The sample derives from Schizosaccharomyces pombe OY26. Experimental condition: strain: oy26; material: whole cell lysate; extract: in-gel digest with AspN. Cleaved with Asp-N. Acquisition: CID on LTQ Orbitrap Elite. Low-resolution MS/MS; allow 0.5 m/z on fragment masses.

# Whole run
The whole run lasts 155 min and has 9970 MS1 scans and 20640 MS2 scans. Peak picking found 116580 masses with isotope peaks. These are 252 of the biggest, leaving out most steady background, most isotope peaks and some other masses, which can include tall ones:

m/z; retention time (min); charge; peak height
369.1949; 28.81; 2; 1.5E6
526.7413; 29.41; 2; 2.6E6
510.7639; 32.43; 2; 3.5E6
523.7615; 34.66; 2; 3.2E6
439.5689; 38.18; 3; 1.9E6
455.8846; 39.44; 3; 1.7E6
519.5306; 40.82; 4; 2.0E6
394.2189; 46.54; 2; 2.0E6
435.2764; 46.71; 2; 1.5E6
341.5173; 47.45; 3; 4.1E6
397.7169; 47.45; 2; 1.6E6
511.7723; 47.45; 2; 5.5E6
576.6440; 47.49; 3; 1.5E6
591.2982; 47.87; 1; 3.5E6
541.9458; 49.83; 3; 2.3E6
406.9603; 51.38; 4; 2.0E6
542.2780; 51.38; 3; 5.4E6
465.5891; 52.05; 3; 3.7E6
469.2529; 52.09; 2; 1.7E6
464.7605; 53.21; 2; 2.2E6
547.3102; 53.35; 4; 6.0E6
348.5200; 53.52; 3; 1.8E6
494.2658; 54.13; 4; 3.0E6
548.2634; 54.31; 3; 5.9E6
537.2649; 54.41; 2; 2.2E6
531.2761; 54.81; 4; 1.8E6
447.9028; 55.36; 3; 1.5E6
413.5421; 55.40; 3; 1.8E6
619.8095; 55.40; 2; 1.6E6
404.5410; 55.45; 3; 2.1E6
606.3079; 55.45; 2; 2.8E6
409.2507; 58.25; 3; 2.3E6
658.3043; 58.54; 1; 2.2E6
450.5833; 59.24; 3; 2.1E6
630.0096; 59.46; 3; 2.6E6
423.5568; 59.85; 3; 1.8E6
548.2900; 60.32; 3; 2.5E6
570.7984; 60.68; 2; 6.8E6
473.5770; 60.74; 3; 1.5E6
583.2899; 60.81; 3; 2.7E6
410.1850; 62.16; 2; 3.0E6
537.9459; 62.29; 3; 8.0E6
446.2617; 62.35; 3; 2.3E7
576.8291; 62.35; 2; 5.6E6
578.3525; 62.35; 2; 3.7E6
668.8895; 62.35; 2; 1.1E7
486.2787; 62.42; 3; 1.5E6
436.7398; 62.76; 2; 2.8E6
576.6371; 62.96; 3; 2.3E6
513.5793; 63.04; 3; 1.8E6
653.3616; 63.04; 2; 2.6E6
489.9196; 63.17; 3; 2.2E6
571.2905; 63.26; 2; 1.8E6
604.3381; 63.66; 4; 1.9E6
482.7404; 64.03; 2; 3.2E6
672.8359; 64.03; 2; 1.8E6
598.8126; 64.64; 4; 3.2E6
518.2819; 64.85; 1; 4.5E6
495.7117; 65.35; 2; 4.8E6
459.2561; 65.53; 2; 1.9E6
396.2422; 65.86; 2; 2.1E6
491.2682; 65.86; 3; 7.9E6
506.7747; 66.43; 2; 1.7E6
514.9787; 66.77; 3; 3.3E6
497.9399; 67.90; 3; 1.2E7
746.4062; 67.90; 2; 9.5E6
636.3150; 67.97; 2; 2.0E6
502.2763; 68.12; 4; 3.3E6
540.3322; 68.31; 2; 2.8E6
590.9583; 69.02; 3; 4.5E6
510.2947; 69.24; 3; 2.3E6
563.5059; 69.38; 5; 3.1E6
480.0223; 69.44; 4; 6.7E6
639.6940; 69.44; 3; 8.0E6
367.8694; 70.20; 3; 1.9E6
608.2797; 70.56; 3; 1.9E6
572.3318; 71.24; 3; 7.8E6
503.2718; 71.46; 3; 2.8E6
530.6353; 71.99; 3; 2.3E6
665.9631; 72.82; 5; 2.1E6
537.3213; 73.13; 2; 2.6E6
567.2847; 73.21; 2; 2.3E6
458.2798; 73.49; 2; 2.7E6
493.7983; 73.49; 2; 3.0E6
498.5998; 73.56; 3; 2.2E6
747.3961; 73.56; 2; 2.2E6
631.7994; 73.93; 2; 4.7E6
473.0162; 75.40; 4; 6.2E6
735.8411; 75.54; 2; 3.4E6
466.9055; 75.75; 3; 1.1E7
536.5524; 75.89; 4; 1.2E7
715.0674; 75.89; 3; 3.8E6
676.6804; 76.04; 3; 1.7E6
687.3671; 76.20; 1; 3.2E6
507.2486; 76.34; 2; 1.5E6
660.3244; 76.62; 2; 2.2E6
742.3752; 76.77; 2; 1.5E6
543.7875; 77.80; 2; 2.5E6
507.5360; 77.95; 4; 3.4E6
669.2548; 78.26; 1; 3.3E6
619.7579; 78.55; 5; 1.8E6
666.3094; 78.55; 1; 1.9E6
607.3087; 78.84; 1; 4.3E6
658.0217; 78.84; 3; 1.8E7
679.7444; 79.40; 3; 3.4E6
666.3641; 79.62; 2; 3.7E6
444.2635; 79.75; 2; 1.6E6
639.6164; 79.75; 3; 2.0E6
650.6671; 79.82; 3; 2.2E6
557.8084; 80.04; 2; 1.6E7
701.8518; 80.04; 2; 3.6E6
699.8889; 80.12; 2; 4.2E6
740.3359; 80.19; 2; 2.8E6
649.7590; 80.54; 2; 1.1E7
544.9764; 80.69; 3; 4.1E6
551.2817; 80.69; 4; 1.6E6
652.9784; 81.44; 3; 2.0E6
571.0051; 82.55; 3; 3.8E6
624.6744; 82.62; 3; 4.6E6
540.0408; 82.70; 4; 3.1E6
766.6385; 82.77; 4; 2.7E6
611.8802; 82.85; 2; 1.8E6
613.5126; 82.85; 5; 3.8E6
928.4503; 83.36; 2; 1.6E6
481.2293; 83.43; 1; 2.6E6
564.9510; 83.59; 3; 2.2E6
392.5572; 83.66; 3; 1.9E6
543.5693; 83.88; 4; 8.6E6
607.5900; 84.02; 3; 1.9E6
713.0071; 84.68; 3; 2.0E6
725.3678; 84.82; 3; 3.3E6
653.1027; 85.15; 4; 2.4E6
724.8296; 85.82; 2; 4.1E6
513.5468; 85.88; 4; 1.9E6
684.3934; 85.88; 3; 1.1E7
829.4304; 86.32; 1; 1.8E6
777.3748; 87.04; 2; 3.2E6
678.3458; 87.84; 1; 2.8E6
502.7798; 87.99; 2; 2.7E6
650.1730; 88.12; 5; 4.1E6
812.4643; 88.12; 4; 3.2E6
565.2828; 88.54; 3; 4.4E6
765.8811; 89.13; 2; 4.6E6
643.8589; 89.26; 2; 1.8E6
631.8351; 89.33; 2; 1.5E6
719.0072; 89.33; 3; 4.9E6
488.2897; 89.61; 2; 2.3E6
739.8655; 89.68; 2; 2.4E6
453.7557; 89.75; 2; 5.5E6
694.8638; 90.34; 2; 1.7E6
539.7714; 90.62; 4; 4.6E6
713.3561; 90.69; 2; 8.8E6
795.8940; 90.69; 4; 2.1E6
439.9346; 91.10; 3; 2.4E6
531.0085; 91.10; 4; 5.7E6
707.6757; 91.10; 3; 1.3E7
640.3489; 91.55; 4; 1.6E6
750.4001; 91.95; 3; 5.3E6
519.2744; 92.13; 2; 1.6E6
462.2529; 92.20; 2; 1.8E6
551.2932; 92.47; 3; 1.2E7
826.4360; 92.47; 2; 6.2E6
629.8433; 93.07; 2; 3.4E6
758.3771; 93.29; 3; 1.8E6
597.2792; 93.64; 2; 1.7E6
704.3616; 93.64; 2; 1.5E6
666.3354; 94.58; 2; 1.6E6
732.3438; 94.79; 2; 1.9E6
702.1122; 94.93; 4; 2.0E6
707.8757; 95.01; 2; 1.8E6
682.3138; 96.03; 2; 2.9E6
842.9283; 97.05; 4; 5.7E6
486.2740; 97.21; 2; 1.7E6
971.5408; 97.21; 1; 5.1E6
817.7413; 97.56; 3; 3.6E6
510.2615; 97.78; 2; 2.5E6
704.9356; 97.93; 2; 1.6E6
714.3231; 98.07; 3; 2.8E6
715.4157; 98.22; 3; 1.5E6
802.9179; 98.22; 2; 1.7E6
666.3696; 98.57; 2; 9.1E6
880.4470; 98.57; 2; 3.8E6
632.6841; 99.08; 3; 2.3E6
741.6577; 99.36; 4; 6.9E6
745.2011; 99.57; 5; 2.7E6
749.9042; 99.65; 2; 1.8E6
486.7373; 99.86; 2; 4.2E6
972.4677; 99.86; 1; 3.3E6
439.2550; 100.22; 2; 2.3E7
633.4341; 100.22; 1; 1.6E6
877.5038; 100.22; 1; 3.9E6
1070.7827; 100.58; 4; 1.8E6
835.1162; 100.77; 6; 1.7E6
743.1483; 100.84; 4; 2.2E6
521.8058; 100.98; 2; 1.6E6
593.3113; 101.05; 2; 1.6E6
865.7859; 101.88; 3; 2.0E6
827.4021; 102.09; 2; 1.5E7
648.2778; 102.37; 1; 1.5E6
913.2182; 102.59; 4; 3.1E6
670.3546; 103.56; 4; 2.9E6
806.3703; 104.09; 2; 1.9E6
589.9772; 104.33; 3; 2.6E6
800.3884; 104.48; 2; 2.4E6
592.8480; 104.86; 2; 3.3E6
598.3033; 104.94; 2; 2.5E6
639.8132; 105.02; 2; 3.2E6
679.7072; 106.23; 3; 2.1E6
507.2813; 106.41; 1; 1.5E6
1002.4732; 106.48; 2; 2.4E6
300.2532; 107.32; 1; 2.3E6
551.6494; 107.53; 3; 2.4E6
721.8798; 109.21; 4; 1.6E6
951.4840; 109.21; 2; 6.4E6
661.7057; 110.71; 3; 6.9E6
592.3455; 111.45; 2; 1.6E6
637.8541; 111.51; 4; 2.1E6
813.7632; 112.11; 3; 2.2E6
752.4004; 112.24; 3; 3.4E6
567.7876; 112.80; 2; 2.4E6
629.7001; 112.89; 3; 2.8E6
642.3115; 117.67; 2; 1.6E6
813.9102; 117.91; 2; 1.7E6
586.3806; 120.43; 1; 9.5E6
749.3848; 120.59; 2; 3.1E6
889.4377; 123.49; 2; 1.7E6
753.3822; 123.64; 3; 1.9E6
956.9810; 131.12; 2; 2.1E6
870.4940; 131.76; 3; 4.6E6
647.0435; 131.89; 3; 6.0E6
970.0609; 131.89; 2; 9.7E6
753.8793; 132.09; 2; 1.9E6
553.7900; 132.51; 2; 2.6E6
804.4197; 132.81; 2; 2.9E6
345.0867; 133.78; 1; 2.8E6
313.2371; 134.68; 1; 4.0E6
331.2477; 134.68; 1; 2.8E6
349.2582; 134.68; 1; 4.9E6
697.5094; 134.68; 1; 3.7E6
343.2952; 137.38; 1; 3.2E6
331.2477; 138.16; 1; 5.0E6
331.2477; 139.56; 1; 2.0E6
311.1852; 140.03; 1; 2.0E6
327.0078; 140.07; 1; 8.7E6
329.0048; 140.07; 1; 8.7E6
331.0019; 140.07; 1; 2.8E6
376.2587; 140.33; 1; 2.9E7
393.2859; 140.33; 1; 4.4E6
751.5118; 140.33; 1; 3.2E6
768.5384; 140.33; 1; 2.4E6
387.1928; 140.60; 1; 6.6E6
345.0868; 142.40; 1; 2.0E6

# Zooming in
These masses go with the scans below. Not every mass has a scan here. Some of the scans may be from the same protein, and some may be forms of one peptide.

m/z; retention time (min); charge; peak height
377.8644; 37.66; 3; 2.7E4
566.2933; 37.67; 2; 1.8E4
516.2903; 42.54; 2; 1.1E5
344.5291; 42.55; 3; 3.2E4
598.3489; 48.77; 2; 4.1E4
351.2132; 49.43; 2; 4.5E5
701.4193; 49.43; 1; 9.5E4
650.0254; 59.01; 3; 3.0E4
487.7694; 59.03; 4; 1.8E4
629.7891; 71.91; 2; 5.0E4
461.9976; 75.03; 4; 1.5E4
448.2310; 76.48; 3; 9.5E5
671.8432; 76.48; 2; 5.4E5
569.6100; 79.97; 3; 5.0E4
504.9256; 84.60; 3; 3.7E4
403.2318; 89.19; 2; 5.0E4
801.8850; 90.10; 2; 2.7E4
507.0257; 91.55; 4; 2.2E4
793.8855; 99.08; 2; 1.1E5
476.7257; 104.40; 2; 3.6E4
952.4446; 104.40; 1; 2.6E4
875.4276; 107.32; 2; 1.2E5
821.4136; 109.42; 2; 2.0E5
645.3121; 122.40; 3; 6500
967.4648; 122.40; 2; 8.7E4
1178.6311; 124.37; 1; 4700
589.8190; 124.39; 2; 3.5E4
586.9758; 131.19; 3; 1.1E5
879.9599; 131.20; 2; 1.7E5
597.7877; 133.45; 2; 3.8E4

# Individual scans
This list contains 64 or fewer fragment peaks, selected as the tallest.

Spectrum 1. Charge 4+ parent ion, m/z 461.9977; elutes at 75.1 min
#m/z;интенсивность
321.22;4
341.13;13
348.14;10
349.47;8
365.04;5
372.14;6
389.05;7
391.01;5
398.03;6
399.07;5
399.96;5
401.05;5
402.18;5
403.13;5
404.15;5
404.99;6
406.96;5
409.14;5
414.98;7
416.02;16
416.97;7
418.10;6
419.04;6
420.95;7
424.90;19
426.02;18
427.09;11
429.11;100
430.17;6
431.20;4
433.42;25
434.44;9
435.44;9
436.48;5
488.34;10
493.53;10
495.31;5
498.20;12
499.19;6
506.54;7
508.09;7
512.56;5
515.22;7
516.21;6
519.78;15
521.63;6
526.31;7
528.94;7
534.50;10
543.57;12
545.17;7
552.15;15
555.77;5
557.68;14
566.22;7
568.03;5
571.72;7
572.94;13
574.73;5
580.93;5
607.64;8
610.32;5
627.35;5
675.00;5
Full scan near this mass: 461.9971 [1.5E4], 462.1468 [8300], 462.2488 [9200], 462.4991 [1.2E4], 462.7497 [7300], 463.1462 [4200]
Fragment assignments: 498.20 (y4); 488.34 (y7++ +WYK); 552.15 (y8++ +Q); 519.78 (b8-H2O++)
Proposed sequence: DKKELQQWYKGFFK
Conf.: confident, 99%

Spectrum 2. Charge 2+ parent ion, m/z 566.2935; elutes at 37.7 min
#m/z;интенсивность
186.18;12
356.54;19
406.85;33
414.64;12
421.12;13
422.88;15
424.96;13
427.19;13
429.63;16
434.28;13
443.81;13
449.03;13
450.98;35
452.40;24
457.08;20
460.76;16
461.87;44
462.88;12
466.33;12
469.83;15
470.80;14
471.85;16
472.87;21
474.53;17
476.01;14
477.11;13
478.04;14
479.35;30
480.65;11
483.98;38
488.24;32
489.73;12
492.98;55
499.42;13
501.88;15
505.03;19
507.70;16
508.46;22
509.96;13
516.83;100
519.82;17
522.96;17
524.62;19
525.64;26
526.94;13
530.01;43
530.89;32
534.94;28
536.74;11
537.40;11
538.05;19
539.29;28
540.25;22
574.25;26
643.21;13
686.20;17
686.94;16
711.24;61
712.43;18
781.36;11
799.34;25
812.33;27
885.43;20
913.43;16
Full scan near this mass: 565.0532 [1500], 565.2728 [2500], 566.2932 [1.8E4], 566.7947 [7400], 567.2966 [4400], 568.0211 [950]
Fragment assignments: 574.25 (y5); 711.24 (y6 +H); 812.33 (y7 +T); 406.85 (y7++); 488.24 (y8++ +Y); 516.83 (y9++ +G); 421.12 (b4); 686.20 (b6 +HK); 799.34 (b7 +I); 913.43 (b8 +N); 492.98 (b9++ +A); 781.36 (b7-H2O); 712.43 (y6 M+1)
Proposed sequence: VGYTHKINAE
Conf.: confident, 99%

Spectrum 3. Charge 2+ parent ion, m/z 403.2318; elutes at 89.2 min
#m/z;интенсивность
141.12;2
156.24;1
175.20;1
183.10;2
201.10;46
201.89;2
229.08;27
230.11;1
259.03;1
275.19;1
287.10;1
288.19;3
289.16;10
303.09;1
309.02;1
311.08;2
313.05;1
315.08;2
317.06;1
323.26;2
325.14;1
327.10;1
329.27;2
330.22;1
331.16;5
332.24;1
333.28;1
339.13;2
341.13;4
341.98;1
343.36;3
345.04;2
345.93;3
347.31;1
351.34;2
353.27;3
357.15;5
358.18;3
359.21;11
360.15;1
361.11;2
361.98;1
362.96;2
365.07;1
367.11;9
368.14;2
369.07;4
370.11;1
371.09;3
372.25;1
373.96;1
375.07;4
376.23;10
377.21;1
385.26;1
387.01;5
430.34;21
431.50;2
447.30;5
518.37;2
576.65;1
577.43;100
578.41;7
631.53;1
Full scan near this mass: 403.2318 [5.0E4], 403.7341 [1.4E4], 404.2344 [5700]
Fragment assignments: 288.19 (y2 +LR); 359.21 (y3 +A); 430.34 (y4 +A); 577.43 (y5 +F); 289.16 (y5++); 345.93 (y6++ +I); 229.08 (b2 +DI); 376.23 (b3 +F); 447.30 (b4 +A); 518.37 (b5 +A); 201.10 (a2); 360.15 (y3 M+1); 377.21 (b3 M+1); 431.50 (y4 M+1); 578.41 (y5 M+1)
Proposed sequence: DIFAALR
Conf.: confident, 99%

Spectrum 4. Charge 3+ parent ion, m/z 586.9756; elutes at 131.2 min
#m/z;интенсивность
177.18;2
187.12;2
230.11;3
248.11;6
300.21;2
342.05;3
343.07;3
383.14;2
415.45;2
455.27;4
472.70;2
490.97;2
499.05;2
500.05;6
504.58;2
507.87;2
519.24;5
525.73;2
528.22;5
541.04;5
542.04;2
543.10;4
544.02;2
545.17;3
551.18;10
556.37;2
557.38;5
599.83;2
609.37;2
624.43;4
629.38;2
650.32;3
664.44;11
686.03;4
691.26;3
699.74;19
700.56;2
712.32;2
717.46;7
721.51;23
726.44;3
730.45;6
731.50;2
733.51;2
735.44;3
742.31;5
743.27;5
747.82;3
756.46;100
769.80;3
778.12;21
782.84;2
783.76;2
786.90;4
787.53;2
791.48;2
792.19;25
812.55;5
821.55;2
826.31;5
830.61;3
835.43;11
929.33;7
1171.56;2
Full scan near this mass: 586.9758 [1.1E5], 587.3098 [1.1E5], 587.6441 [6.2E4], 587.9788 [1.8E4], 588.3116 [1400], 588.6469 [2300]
Fragment assignments: 177.18 (y2 +SA); 248.11 (y3 +A); 717.46 (y7); 830.61 (y8 +I); 730.45 (y14++); 786.90 (y15++ +L); 187.12 (b2 +DA); 543.10 (b5 +LNE); 743.27 (b7 +SL); 929.33 (b9 +GE); 1171.56 (b11 +IE); 650.32 (b12++ +K); 699.74 (b13++ +V); 756.46 (b14++ +L); 792.19 (b15++ +A); 835.43 (b16++ +S); 230.11 (y3-H2O); 343.07 (y4-H2O); 664.44 (y13-H2O++); 721.51 (y14-H2O++); 778.12 (y15-H2O++); 544.02 (b5 M+1)
Proposed sequence: DALNESLGEIEKVLASA
Conf.: confident, 99%

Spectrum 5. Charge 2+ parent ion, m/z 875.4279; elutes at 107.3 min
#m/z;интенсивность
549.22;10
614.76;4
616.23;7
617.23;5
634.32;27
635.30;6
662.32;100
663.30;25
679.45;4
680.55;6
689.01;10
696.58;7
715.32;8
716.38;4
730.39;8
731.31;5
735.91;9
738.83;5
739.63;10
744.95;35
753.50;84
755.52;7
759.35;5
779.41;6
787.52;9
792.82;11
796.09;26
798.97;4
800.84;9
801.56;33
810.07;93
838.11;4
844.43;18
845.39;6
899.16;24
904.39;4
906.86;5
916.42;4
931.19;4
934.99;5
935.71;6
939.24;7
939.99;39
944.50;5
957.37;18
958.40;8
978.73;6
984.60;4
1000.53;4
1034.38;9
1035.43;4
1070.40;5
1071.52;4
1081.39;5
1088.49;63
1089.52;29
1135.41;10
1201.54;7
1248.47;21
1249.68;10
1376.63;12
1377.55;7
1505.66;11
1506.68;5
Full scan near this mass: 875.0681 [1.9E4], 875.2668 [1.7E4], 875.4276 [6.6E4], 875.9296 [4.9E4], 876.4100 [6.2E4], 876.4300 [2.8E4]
Fragment assignments: 716.38 (y6); 1088.49 (y9 +PDC(+57.02)); 1201.54 (y10 +L); 549.22 (b4); 662.32 (b5 +L); 759.35 (b6 +P); 1034.38 (b8 +DC(+57.02)); 1135.41 (b9 +T); 1248.47 (b10 +L); 1376.63 (b11 +Q); 689.01 (b11++); 1505.66 (b12 +E); 753.50 (b12++); 810.07 (b13++ +L); 1070.40 (y9-H2O); 634.32 (a5); 663.30 (b5 M+1); 1035.43 (b8 M+1); 1089.52 (y9 M+1); 1377.55 (b11 M+1); 1506.68 (b12 M+1)
Proposed sequence: DRYNLPDC(+57.02)TLQELI
Conf.: confident, 99%

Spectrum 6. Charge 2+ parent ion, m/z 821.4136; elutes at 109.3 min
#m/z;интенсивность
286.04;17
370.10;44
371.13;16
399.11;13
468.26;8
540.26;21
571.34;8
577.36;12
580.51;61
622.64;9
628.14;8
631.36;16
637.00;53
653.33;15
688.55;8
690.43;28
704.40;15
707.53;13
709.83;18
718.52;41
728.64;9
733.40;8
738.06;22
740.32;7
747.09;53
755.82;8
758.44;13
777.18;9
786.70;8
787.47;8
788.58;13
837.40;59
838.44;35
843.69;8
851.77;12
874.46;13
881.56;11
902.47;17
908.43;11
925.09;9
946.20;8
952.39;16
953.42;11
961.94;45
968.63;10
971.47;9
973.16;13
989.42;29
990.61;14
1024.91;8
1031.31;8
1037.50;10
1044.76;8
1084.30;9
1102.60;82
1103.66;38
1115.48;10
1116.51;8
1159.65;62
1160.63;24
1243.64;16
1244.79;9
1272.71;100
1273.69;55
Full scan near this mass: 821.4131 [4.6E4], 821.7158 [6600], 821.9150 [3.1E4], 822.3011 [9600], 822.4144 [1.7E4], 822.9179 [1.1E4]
Fragment assignments: 370.10 (y3 +YGM); 540.26 (y5 +GI); 653.33 (y6 +I); 740.32 (y7 +S); 837.40 (y8 +P); 952.39 (y9 +D); 1115.48 (y10 +Y); 1243.64 (y11 +K); 707.53 (y13++ +GI); 286.04 (b3 +DLG); 399.11 (b4 +I); 690.43 (b6 +KY); 902.47 (b8 +DP); 989.42 (b9 +S); 1102.60 (b10 +I); 1159.65 (b11 +G); 580.51 (b11++); 1272.71 (b12 +I); 637.00 (b12++); 718.52 (b13++ +Y); 747.09 (b14++ +G); 787.47 (b7-H2O); 971.47 (b9-H2O); 874.46 (a8); 838.44 (y8 M+1); 953.42 (y9 M+1); 990.61 (b9 M+1); 1103.66 (b10 M+1); 1116.51 (y10 M+1); 1160.63 (b11 M+1); 1244.79 (y11 M+1); 1273.69 (b12 M+1)
Proposed sequence: DLGIKYDPSIGIYGM
Conf.: confident, 99%

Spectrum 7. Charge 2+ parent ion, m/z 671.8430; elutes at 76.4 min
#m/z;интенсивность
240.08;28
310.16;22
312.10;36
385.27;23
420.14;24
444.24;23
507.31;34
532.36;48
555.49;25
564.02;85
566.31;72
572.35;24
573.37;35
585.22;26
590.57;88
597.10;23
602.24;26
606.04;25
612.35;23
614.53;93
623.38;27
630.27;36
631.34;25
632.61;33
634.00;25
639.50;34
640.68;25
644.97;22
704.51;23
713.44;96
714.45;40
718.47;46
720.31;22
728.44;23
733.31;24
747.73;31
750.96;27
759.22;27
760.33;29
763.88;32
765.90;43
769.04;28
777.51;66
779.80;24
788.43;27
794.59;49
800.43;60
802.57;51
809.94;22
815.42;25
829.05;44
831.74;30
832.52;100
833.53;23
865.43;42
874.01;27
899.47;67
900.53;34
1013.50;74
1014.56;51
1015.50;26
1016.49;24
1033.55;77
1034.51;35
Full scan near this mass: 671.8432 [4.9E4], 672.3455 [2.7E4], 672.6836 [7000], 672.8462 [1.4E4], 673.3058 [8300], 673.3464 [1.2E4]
Fragment assignments: 310.16 (y2 +KY); 566.31 (y4 +KQ); 713.44 (y5 +F); 899.47 (y6 +W); 1013.50 (y7 +N); 507.31 (y7++); 564.02 (y8++ +I); 614.53 (y9++ +T); 444.24 (b4); 630.27 (b5 +W); 1033.55 (b8 +FKQ); 420.14 (y3-H2O); 312.10 (b3-H2O); 612.35 (b5-H2O); 760.33 (b6-NH3); 602.24 (a5); 714.45 (y5 M+1); 900.53 (y6 M+1); 1014.56 (y7 M+1); 1034.51 (b8 M+1)
Proposed sequence: DTINWFKQKY
Conf.: confident, 99%

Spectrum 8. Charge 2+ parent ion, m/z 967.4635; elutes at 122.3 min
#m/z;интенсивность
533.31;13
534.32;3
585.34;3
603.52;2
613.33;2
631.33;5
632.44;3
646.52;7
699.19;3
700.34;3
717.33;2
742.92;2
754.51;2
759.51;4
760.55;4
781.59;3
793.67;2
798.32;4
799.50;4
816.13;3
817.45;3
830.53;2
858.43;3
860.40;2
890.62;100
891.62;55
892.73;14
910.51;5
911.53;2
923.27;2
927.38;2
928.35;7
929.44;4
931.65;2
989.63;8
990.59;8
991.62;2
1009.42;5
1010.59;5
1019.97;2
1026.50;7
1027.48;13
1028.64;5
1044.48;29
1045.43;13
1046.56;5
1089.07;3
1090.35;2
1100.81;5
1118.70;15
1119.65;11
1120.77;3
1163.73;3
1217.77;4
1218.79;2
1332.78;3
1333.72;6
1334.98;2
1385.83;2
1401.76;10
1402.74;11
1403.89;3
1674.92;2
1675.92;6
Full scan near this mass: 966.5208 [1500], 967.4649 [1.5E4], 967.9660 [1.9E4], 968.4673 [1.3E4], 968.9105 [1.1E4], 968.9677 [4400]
Fragment assignments: 533.31 (y4); 646.52 (y5 +I); 793.67 (y6 +F); 890.62 (y7 +P); 989.63 (y8 +V); 1118.70 (y9 +E); 1217.77 (y10 +V); 1332.78 (y11 +D); 717.33 (b7); 1044.48 (b10 +VEV); 1401.76 (b13 +PFI); 1674.92 (b15 +C(+57.02)I); 585.34 (b6-NH3); 699.19 (b7-H2O); 798.32 (b8-H2O); 927.38 (b9-H2O); 928.35 (b9-NH3); 1026.50 (b10-H2O); 1027.48 (b10-NH3); 534.32 (y4 M+1); 891.62 (y7 M+1); 929.44 (b9-NH3 M+1); 1028.64 (b10-NH3 M+1); 1045.43 (b10 M+1); 1119.65 (y9 M+1); 1218.79 (y10 M+1); 1402.74 (b13 M+1)
Proposed sequence: DDANGEDVEVPFIC(+57.02)IKL
Conf.: confident, 99%

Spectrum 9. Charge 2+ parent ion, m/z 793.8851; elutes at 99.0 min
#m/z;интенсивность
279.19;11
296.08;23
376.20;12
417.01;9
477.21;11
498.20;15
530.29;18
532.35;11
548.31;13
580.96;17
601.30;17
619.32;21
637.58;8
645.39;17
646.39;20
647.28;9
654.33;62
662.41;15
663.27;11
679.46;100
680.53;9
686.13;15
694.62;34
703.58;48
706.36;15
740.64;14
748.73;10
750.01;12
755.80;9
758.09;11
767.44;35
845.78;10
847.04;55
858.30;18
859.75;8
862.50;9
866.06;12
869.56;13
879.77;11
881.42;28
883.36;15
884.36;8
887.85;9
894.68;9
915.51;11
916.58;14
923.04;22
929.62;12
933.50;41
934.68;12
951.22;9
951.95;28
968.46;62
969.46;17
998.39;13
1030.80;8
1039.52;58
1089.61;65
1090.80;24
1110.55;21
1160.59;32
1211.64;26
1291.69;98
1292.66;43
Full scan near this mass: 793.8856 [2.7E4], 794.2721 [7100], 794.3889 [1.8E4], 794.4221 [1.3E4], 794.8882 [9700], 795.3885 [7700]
Fragment assignments: 296.08 (y2 +NY); 498.20 (y4 +AM); 654.33 (y5 +R); 767.44 (y6 +L); 881.42 (y7 +N); 968.46 (y8 +S); 1039.52 (y9 +A); 1110.55 (y10 +A); 1211.64 (y11 +T); 376.20 (b3 +DFI); 477.21 (b4 +T); 548.31 (b5 +A); 619.32 (b6 +A); 706.36 (b7 +S); 933.50 (b9 +NL); 1089.61 (b10 +R); 1160.59 (b11 +A); 580.96 (b11++); 1291.69 (b12 +M); 703.58 (b13++ +N); 530.29 (b5-H2O); 601.30 (b6-H2O); 915.51 (b9-H2O); 934.68 (b9 M+1); 969.46 (y8 M+1); 1090.80 (b10 M+1); 1292.66 (b12 M+1)
Proposed sequence: DFITAASNLRAMNY
Conf.: confident, 99%

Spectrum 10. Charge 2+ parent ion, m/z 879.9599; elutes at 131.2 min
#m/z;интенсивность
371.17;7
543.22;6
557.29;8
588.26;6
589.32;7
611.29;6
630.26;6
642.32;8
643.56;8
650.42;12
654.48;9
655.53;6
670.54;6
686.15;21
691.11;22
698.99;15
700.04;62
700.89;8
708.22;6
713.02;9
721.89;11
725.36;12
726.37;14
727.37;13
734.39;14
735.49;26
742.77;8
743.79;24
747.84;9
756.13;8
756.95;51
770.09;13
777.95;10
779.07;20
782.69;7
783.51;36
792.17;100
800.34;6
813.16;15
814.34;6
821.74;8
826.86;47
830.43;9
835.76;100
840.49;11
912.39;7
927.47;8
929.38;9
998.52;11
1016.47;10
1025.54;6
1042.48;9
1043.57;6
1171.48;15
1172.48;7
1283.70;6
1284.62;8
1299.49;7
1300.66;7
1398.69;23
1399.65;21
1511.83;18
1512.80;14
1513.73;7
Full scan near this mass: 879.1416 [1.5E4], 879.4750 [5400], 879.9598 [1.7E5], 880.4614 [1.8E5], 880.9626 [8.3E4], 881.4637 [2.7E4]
The same neutral mass as scan 4, in a different charge state and at about the same time. Shared peaks include scan 4's b5, b9, b11, b12++, b13++, b15++, b16++ and y8.
Fragment assignments: 588.26 (y6); 830.43 (y8 +IE); 1016.47 (y10 +GE); 543.22 (b5); 630.26 (b6 +S); 800.34 (b8 +LG); 929.38 (b9 +E); 1042.48 (b10 +I); 1171.48 (b11 +E); 1299.49 (b12 +K); 650.42 (b12++); 1398.69 (b13 +V); 700.04 (b13++); 1511.83 (b14 +L); 792.17 (b15++ +A); 835.76 (b16++ +S); 998.52 (y10-H2O); 777.95 (y15-H2O++); 725.36 (b7-H2O); 726.37 (b7-NH3); 912.39 (b9-NH3); 1025.54 (b10-NH3); 1043.57 (b10 M+1); 1172.48 (b11 M+1); 1300.66 (b12 M+1); 1399.65 (b13 M+1); 1512.80 (b14 M+1)
Proposed sequence: DALNESLGEIEKVLASA
Conf.: confident, 99%

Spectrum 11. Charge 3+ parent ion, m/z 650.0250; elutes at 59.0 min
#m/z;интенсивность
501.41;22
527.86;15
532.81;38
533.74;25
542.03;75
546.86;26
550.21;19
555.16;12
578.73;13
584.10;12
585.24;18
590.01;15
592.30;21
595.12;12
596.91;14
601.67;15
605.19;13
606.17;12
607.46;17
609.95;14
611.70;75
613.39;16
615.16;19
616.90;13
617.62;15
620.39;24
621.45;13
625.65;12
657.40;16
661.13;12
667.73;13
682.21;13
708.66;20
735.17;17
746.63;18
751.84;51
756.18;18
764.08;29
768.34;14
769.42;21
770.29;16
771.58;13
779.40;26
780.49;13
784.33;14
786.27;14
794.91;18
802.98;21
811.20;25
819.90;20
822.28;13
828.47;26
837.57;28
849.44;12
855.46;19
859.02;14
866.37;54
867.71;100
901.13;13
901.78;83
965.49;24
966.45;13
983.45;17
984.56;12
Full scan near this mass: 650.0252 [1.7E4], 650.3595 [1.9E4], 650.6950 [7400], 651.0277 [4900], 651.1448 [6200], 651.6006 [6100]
Fragment assignments: 550.21 (y4); 779.40 (y6 +TQ); 866.37 (y7 +S); 965.49 (y8 +V); 867.71 (y15++); 611.70 (y16+++ +V); 768.34 (b7); 855.46 (b8 +S); 983.45 (b9 +K); 542.03 (b10++ +V); 764.08 (b14++); 837.57 (b15++ +F); 901.78 (b16++ +Q); 849.44 (y7-NH3); 532.81 (b10-H2O++); 780.49 (y6 M+1); 966.45 (y8 M+1); 984.56 (b9 M+1)
Proposed sequence: DVLARVNSKVSTQKFQQ
Conf.: confident, 99%

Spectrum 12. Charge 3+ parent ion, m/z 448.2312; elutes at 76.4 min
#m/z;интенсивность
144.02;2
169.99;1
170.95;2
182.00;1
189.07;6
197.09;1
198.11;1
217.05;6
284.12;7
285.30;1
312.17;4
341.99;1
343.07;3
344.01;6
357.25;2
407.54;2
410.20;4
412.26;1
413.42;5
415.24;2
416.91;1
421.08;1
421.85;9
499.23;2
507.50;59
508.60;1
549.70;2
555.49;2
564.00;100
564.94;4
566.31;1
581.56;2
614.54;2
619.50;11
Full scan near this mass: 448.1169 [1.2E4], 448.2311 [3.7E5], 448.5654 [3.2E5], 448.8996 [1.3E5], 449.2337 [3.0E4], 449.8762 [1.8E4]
Fragment assignments: 507.50 (y7++); 564.00 (y8++ +I); 410.20 (y9+++ +T); 217.05 (b2 +DT); 312.17 (b3-H2O); 189.07 (a2)
Proposed sequence: DTINWFKQKY
Conf.: confident, 99%

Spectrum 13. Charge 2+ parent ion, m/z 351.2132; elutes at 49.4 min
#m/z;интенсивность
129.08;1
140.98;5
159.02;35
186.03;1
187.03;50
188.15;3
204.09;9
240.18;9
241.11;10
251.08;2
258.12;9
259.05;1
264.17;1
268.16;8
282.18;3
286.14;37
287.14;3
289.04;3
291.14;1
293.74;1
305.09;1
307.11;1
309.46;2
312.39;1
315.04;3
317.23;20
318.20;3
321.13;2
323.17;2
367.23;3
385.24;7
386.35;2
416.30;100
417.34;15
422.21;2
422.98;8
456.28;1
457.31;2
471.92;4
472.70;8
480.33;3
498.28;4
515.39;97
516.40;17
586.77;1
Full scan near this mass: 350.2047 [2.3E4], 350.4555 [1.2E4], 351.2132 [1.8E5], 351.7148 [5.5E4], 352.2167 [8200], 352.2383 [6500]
Fragment assignments: 204.09 (y2 +GK); 317.23 (y3 +L); 416.30 (y4 +V); 515.39 (y5 +V); 187.03 (b2 +DA); 286.14 (b3 +V); 385.24 (b4 +V); 498.28 (b5 +L); 268.16 (b3-H2O); 367.23 (b4-H2O); 480.33 (b5-H2O); 159.02 (a2); 258.12 (a3); 386.35 (b4 M+1); 417.34 (y4 M+1); 516.40 (y5 M+1)
Proposed sequence: DAVVLGK
Conf.: confident, 99%

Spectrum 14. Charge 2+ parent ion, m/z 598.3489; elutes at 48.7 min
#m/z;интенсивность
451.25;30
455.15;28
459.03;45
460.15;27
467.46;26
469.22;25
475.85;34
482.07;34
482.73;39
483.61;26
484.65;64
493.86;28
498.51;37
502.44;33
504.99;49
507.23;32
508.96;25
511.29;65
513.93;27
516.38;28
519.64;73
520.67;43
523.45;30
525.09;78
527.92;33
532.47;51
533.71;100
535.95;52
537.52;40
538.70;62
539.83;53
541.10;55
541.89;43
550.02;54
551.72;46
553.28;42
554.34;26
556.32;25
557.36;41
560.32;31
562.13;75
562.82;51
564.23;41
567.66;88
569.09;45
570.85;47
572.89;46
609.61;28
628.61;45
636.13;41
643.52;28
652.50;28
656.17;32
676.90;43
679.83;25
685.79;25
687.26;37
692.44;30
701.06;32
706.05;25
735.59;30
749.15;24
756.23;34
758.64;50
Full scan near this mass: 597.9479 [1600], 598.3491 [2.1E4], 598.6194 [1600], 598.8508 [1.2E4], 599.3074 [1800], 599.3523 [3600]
Fragment assignments: no assignments
Proposed sequence: no reliable match

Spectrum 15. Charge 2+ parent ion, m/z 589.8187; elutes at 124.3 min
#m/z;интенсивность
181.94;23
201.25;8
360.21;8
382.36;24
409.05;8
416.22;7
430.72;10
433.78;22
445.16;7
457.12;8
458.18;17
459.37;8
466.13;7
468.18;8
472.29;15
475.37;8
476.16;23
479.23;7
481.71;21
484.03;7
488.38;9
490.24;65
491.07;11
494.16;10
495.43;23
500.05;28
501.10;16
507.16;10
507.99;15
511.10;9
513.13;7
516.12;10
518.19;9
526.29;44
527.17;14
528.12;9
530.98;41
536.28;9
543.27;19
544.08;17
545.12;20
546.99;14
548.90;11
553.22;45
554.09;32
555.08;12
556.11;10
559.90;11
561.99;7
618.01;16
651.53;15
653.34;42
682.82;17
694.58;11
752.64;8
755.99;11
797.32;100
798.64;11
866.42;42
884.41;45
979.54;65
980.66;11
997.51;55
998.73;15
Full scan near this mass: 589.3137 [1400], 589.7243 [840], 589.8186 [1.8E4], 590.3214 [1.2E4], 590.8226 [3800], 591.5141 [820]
Fragment assignments: 181.94 (y1 +Y); 382.36 (y3 +SL); 495.43 (y4 +L); 653.34 (y6 +SA); 526.29 (b5); 797.32 (b8 +SAL); 884.41 (b9 +S); 997.51 (b10 +L); 409.05 (b4-H2O); 866.42 (b9-H2O); 979.54 (b10-H2O); 527.17 (b5 M+1); 980.66 (b10-H2O M+1)
Proposed sequence: DPTIVSALSLY
Conf.: confident, 99%

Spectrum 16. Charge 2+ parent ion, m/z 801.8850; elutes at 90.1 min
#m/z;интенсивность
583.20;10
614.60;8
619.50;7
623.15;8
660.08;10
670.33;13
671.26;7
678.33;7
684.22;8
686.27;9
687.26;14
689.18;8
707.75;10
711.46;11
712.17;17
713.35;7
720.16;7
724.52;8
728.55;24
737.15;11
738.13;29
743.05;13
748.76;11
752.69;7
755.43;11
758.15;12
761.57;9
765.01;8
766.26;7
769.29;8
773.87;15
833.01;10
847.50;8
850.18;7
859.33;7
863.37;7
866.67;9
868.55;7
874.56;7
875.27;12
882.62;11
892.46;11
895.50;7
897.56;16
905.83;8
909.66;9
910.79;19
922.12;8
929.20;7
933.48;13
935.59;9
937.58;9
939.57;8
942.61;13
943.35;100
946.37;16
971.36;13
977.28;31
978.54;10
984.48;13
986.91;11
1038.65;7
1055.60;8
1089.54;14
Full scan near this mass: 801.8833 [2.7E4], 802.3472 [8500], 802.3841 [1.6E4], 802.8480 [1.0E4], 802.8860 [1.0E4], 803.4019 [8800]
Compared with scan 9, this peptide measures about 16.00 Da heavier. The peaks in common include scan 9's b9 and b10. Shifted by that mass: scan 9's y5 to 670.33, y7 to 897.56, y8 to 984.48, y9 to 1055.60.
Fragment assignments: 670.33 (y5); 897.56 (y7 +NL); 984.48 (y8 +S); 1055.60 (y9 +A); 933.48 (b9); 1089.54 (b10 +R); 678.33 (a7); 671.26 (y5 M+1)
Proposed sequence: DFITAASNLRAM(+15.99)NY
Conf.: probable, 90%

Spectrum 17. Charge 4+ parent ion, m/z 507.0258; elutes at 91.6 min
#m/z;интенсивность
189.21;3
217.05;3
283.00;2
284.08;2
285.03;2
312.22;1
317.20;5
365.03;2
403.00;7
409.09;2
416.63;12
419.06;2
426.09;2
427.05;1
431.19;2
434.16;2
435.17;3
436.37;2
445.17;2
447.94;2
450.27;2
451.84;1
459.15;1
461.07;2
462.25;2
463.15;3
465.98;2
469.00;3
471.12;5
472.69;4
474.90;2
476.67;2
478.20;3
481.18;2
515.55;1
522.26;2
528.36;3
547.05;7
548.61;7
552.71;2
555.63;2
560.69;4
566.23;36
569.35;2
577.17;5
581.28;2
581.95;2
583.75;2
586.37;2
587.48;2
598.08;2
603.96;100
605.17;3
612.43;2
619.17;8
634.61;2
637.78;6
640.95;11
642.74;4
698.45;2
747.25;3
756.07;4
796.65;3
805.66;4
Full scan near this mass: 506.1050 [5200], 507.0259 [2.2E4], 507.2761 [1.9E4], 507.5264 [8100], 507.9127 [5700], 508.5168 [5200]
Fragment assignments: 317.20 (y3 +LGK); 698.45 (y12++); 566.23 (y14+++ +NW); 603.96 (y15+++ +I); 217.05 (b2 +DT); 581.28 (b9++)
Proposed sequence: DTINWFKQKYDAVVLGK
Conf.: confident, 99%

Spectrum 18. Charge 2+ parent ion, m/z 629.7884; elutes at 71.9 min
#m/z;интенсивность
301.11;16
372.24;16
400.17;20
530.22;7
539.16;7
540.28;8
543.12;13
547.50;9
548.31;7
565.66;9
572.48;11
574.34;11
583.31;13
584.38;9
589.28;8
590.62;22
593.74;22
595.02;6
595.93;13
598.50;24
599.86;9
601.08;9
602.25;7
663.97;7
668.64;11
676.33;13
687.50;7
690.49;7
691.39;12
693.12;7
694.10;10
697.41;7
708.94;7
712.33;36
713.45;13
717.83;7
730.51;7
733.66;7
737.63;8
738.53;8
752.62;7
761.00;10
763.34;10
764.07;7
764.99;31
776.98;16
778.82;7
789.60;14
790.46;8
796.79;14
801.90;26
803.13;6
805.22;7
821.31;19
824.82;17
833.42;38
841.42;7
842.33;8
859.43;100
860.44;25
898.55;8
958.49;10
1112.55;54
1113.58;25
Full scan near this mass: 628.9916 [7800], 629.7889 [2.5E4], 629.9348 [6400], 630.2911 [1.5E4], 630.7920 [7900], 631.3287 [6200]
Fragment assignments: 583.31 (y5); 712.33 (y6 +E); 859.43 (y7 +F); 958.49 (y8 +V); 572.48 (y10++ +AN); 301.11 (b3 +DAN); 400.17 (b4 +V); 676.33 (b6 +FE); 805.22 (b7 +E); 1112.55 (b10 +HGI); 841.42 (y7-H2O); 842.33 (y7-NH3); 530.22 (b5-NH3); 372.24 (a4); 713.45 (y6 M+1); 860.44 (y7 M+1); 1113.58 (b10 M+1)
Proposed sequence: DANVFEEHGIQ
Conf.: confident, 99%

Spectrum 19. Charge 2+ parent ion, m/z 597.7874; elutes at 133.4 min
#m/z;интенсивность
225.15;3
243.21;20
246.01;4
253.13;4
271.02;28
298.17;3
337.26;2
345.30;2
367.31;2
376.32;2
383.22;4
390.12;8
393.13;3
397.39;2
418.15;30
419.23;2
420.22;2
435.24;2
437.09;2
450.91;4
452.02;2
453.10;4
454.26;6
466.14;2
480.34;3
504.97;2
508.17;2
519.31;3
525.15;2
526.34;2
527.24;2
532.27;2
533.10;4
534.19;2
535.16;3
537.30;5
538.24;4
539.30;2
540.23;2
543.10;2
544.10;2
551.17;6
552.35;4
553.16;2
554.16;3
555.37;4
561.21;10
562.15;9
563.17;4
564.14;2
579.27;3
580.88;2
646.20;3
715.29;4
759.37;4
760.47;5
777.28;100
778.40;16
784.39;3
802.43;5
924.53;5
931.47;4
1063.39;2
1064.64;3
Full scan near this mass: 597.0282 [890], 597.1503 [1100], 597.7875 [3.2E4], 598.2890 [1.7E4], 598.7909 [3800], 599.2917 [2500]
Fragment assignments: no assignments
Proposed sequence: not identified

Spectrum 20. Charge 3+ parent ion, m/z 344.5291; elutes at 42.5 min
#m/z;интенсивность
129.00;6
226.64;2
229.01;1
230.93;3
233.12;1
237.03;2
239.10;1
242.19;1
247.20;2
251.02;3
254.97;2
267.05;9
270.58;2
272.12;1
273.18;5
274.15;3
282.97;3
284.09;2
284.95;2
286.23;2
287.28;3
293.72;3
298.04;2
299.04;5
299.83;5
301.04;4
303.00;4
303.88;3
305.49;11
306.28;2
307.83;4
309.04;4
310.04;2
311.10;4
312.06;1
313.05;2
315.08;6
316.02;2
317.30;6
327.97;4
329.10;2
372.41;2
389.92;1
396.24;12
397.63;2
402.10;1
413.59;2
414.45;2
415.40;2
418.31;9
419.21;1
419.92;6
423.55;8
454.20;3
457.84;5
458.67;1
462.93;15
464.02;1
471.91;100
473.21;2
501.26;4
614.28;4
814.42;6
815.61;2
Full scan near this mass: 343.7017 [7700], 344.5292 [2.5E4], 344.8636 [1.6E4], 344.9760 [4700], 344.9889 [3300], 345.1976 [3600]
Fragment assignments: 418.31 (y4); 501.26 (b4); 614.28 (b5 +L); 307.83 (b5++); 471.91 (b8++ +KSI); 462.93 (b8-H2O++); 419.21 (y4 M+1)
Proposed sequence: DKQELKSIA
Conf.: confident, 99%

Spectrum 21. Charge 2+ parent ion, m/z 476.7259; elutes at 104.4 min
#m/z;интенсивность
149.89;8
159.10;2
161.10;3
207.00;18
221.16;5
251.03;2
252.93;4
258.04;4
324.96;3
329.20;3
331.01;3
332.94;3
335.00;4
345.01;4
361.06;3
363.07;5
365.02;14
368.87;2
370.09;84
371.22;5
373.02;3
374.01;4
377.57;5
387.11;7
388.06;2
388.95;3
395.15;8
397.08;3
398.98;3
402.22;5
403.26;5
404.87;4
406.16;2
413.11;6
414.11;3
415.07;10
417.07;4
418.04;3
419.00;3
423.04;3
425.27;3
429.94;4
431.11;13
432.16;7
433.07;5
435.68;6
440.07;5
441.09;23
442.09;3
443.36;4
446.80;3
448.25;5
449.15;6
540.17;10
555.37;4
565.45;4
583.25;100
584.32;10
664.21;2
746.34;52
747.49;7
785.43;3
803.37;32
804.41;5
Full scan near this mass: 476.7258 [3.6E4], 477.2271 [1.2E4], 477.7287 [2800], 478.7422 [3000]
Compared with scan 6, this peptide measures about 689.38 Da lighter. The peaks in common include that scan's y3 and y5. Shifted by that mass: scan 6's b10 to 413.11 (b4 here), b12 to 583.25 (b6 here).
Fragment assignments: 207.00 (y2 +GM); 370.09 (y3 +Y); 540.17 (y5 +GI); 413.11 (b4); 583.25 (b6 +GI); 746.34 (b7 +Y); 803.37 (b8 +G); 395.15 (b4-H2O); 371.22 (y3 M+1); 584.32 (b6 M+1); 747.49 (b7 M+1); 804.41 (b8 M+1)
Proposed sequence: DPSIGIYGM
Conf.: confident, 99%

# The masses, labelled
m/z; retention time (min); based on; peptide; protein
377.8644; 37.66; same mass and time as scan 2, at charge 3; VGYTHKINAE; rpl1101
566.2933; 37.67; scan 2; VGYTHKINAE; rpl1101
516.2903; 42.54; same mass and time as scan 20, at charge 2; DKQELKSIA; ptr3
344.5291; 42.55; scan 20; DKQELKSIA; ptr3
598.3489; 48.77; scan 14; unknown; -
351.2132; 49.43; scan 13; DAVVLGK; rpl1101
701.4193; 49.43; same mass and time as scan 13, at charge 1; DAVVLGK; rpl1101
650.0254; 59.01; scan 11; DVLARVNSKVSTQKFQQ; atp4
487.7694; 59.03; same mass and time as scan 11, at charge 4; DVLARVNSKVSTQKFQQ; atp4
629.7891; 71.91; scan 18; DANVFEEHGIQ; slm1
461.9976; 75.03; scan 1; DKKELQQWYKGFFK; ncs1
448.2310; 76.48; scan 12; DTINWFKQKY; rpl1101
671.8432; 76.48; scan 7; DTINWFKQKY; rpl1101
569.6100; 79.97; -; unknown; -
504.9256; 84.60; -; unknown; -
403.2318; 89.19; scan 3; DIFAALR; slm1
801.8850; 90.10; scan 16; DFITAASNLRAM(+15.99)NY; ptr3
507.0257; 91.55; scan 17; DTINWFKQKYDAVVLGK; rpl1101
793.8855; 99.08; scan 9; DFITAASNLRAMNY; ptr3
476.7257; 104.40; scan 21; DPSIGIYGM; rpl1101
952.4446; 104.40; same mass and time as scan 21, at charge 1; DPSIGIYGM; rpl1101
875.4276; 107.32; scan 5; DRYNLPDC(+57.02)TLQELI; ptr3
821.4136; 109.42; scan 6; DLGIKYDPSIGIYGM; rpl1101
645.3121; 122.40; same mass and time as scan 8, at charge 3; DDANGEDVEVPFIC(+57.02)IKL; ptr3
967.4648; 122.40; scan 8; DDANGEDVEVPFIC(+57.02)IKL; ptr3
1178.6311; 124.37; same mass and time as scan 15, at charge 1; DPTIVSALSLY; ncs1
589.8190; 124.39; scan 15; DPTIVSALSLY; ncs1
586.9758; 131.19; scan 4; DALNESLGEIEKVLASA; atp4
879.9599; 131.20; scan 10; DALNESLGEIEKVLASA; atp4
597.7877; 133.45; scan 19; unknown; -

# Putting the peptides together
- Scans 1 and 15: 2 peptides of Calcium-binding protein NCS-1 (ncs1, Q09711). These scans cover residues 23-36 and 176-186 of its 190 residues.
- Scans 2, 6, 7, 12, 13, 17 and 21: 6 peptides of Large ribosomal subunit protein uL5A (rpl1101, P0CT77). These scans cover residues 111-125 and 148-174 of its 174 residues.
- Scans 3 and 18: 2 peptides of Cytoskeletal signaling protein slm1 (slm1, O94447). These scans cover residues 83-100 of its 498 residues.
- Scans 4, 10 and 11: 2 peptides of ATP synthase subunit 4, mitochondrial (atp4, O94373). These scans cover residues 211-244 of its 244 residues.
- Scans 5, 8, 9, 16 and 20: 4 peptides of Ubiquitin-activating enzyme E1 1 (ptr3, O94609). These scans cover residues 783-791, 821-834, 918-931 and 996-1012 of its 1012 residues.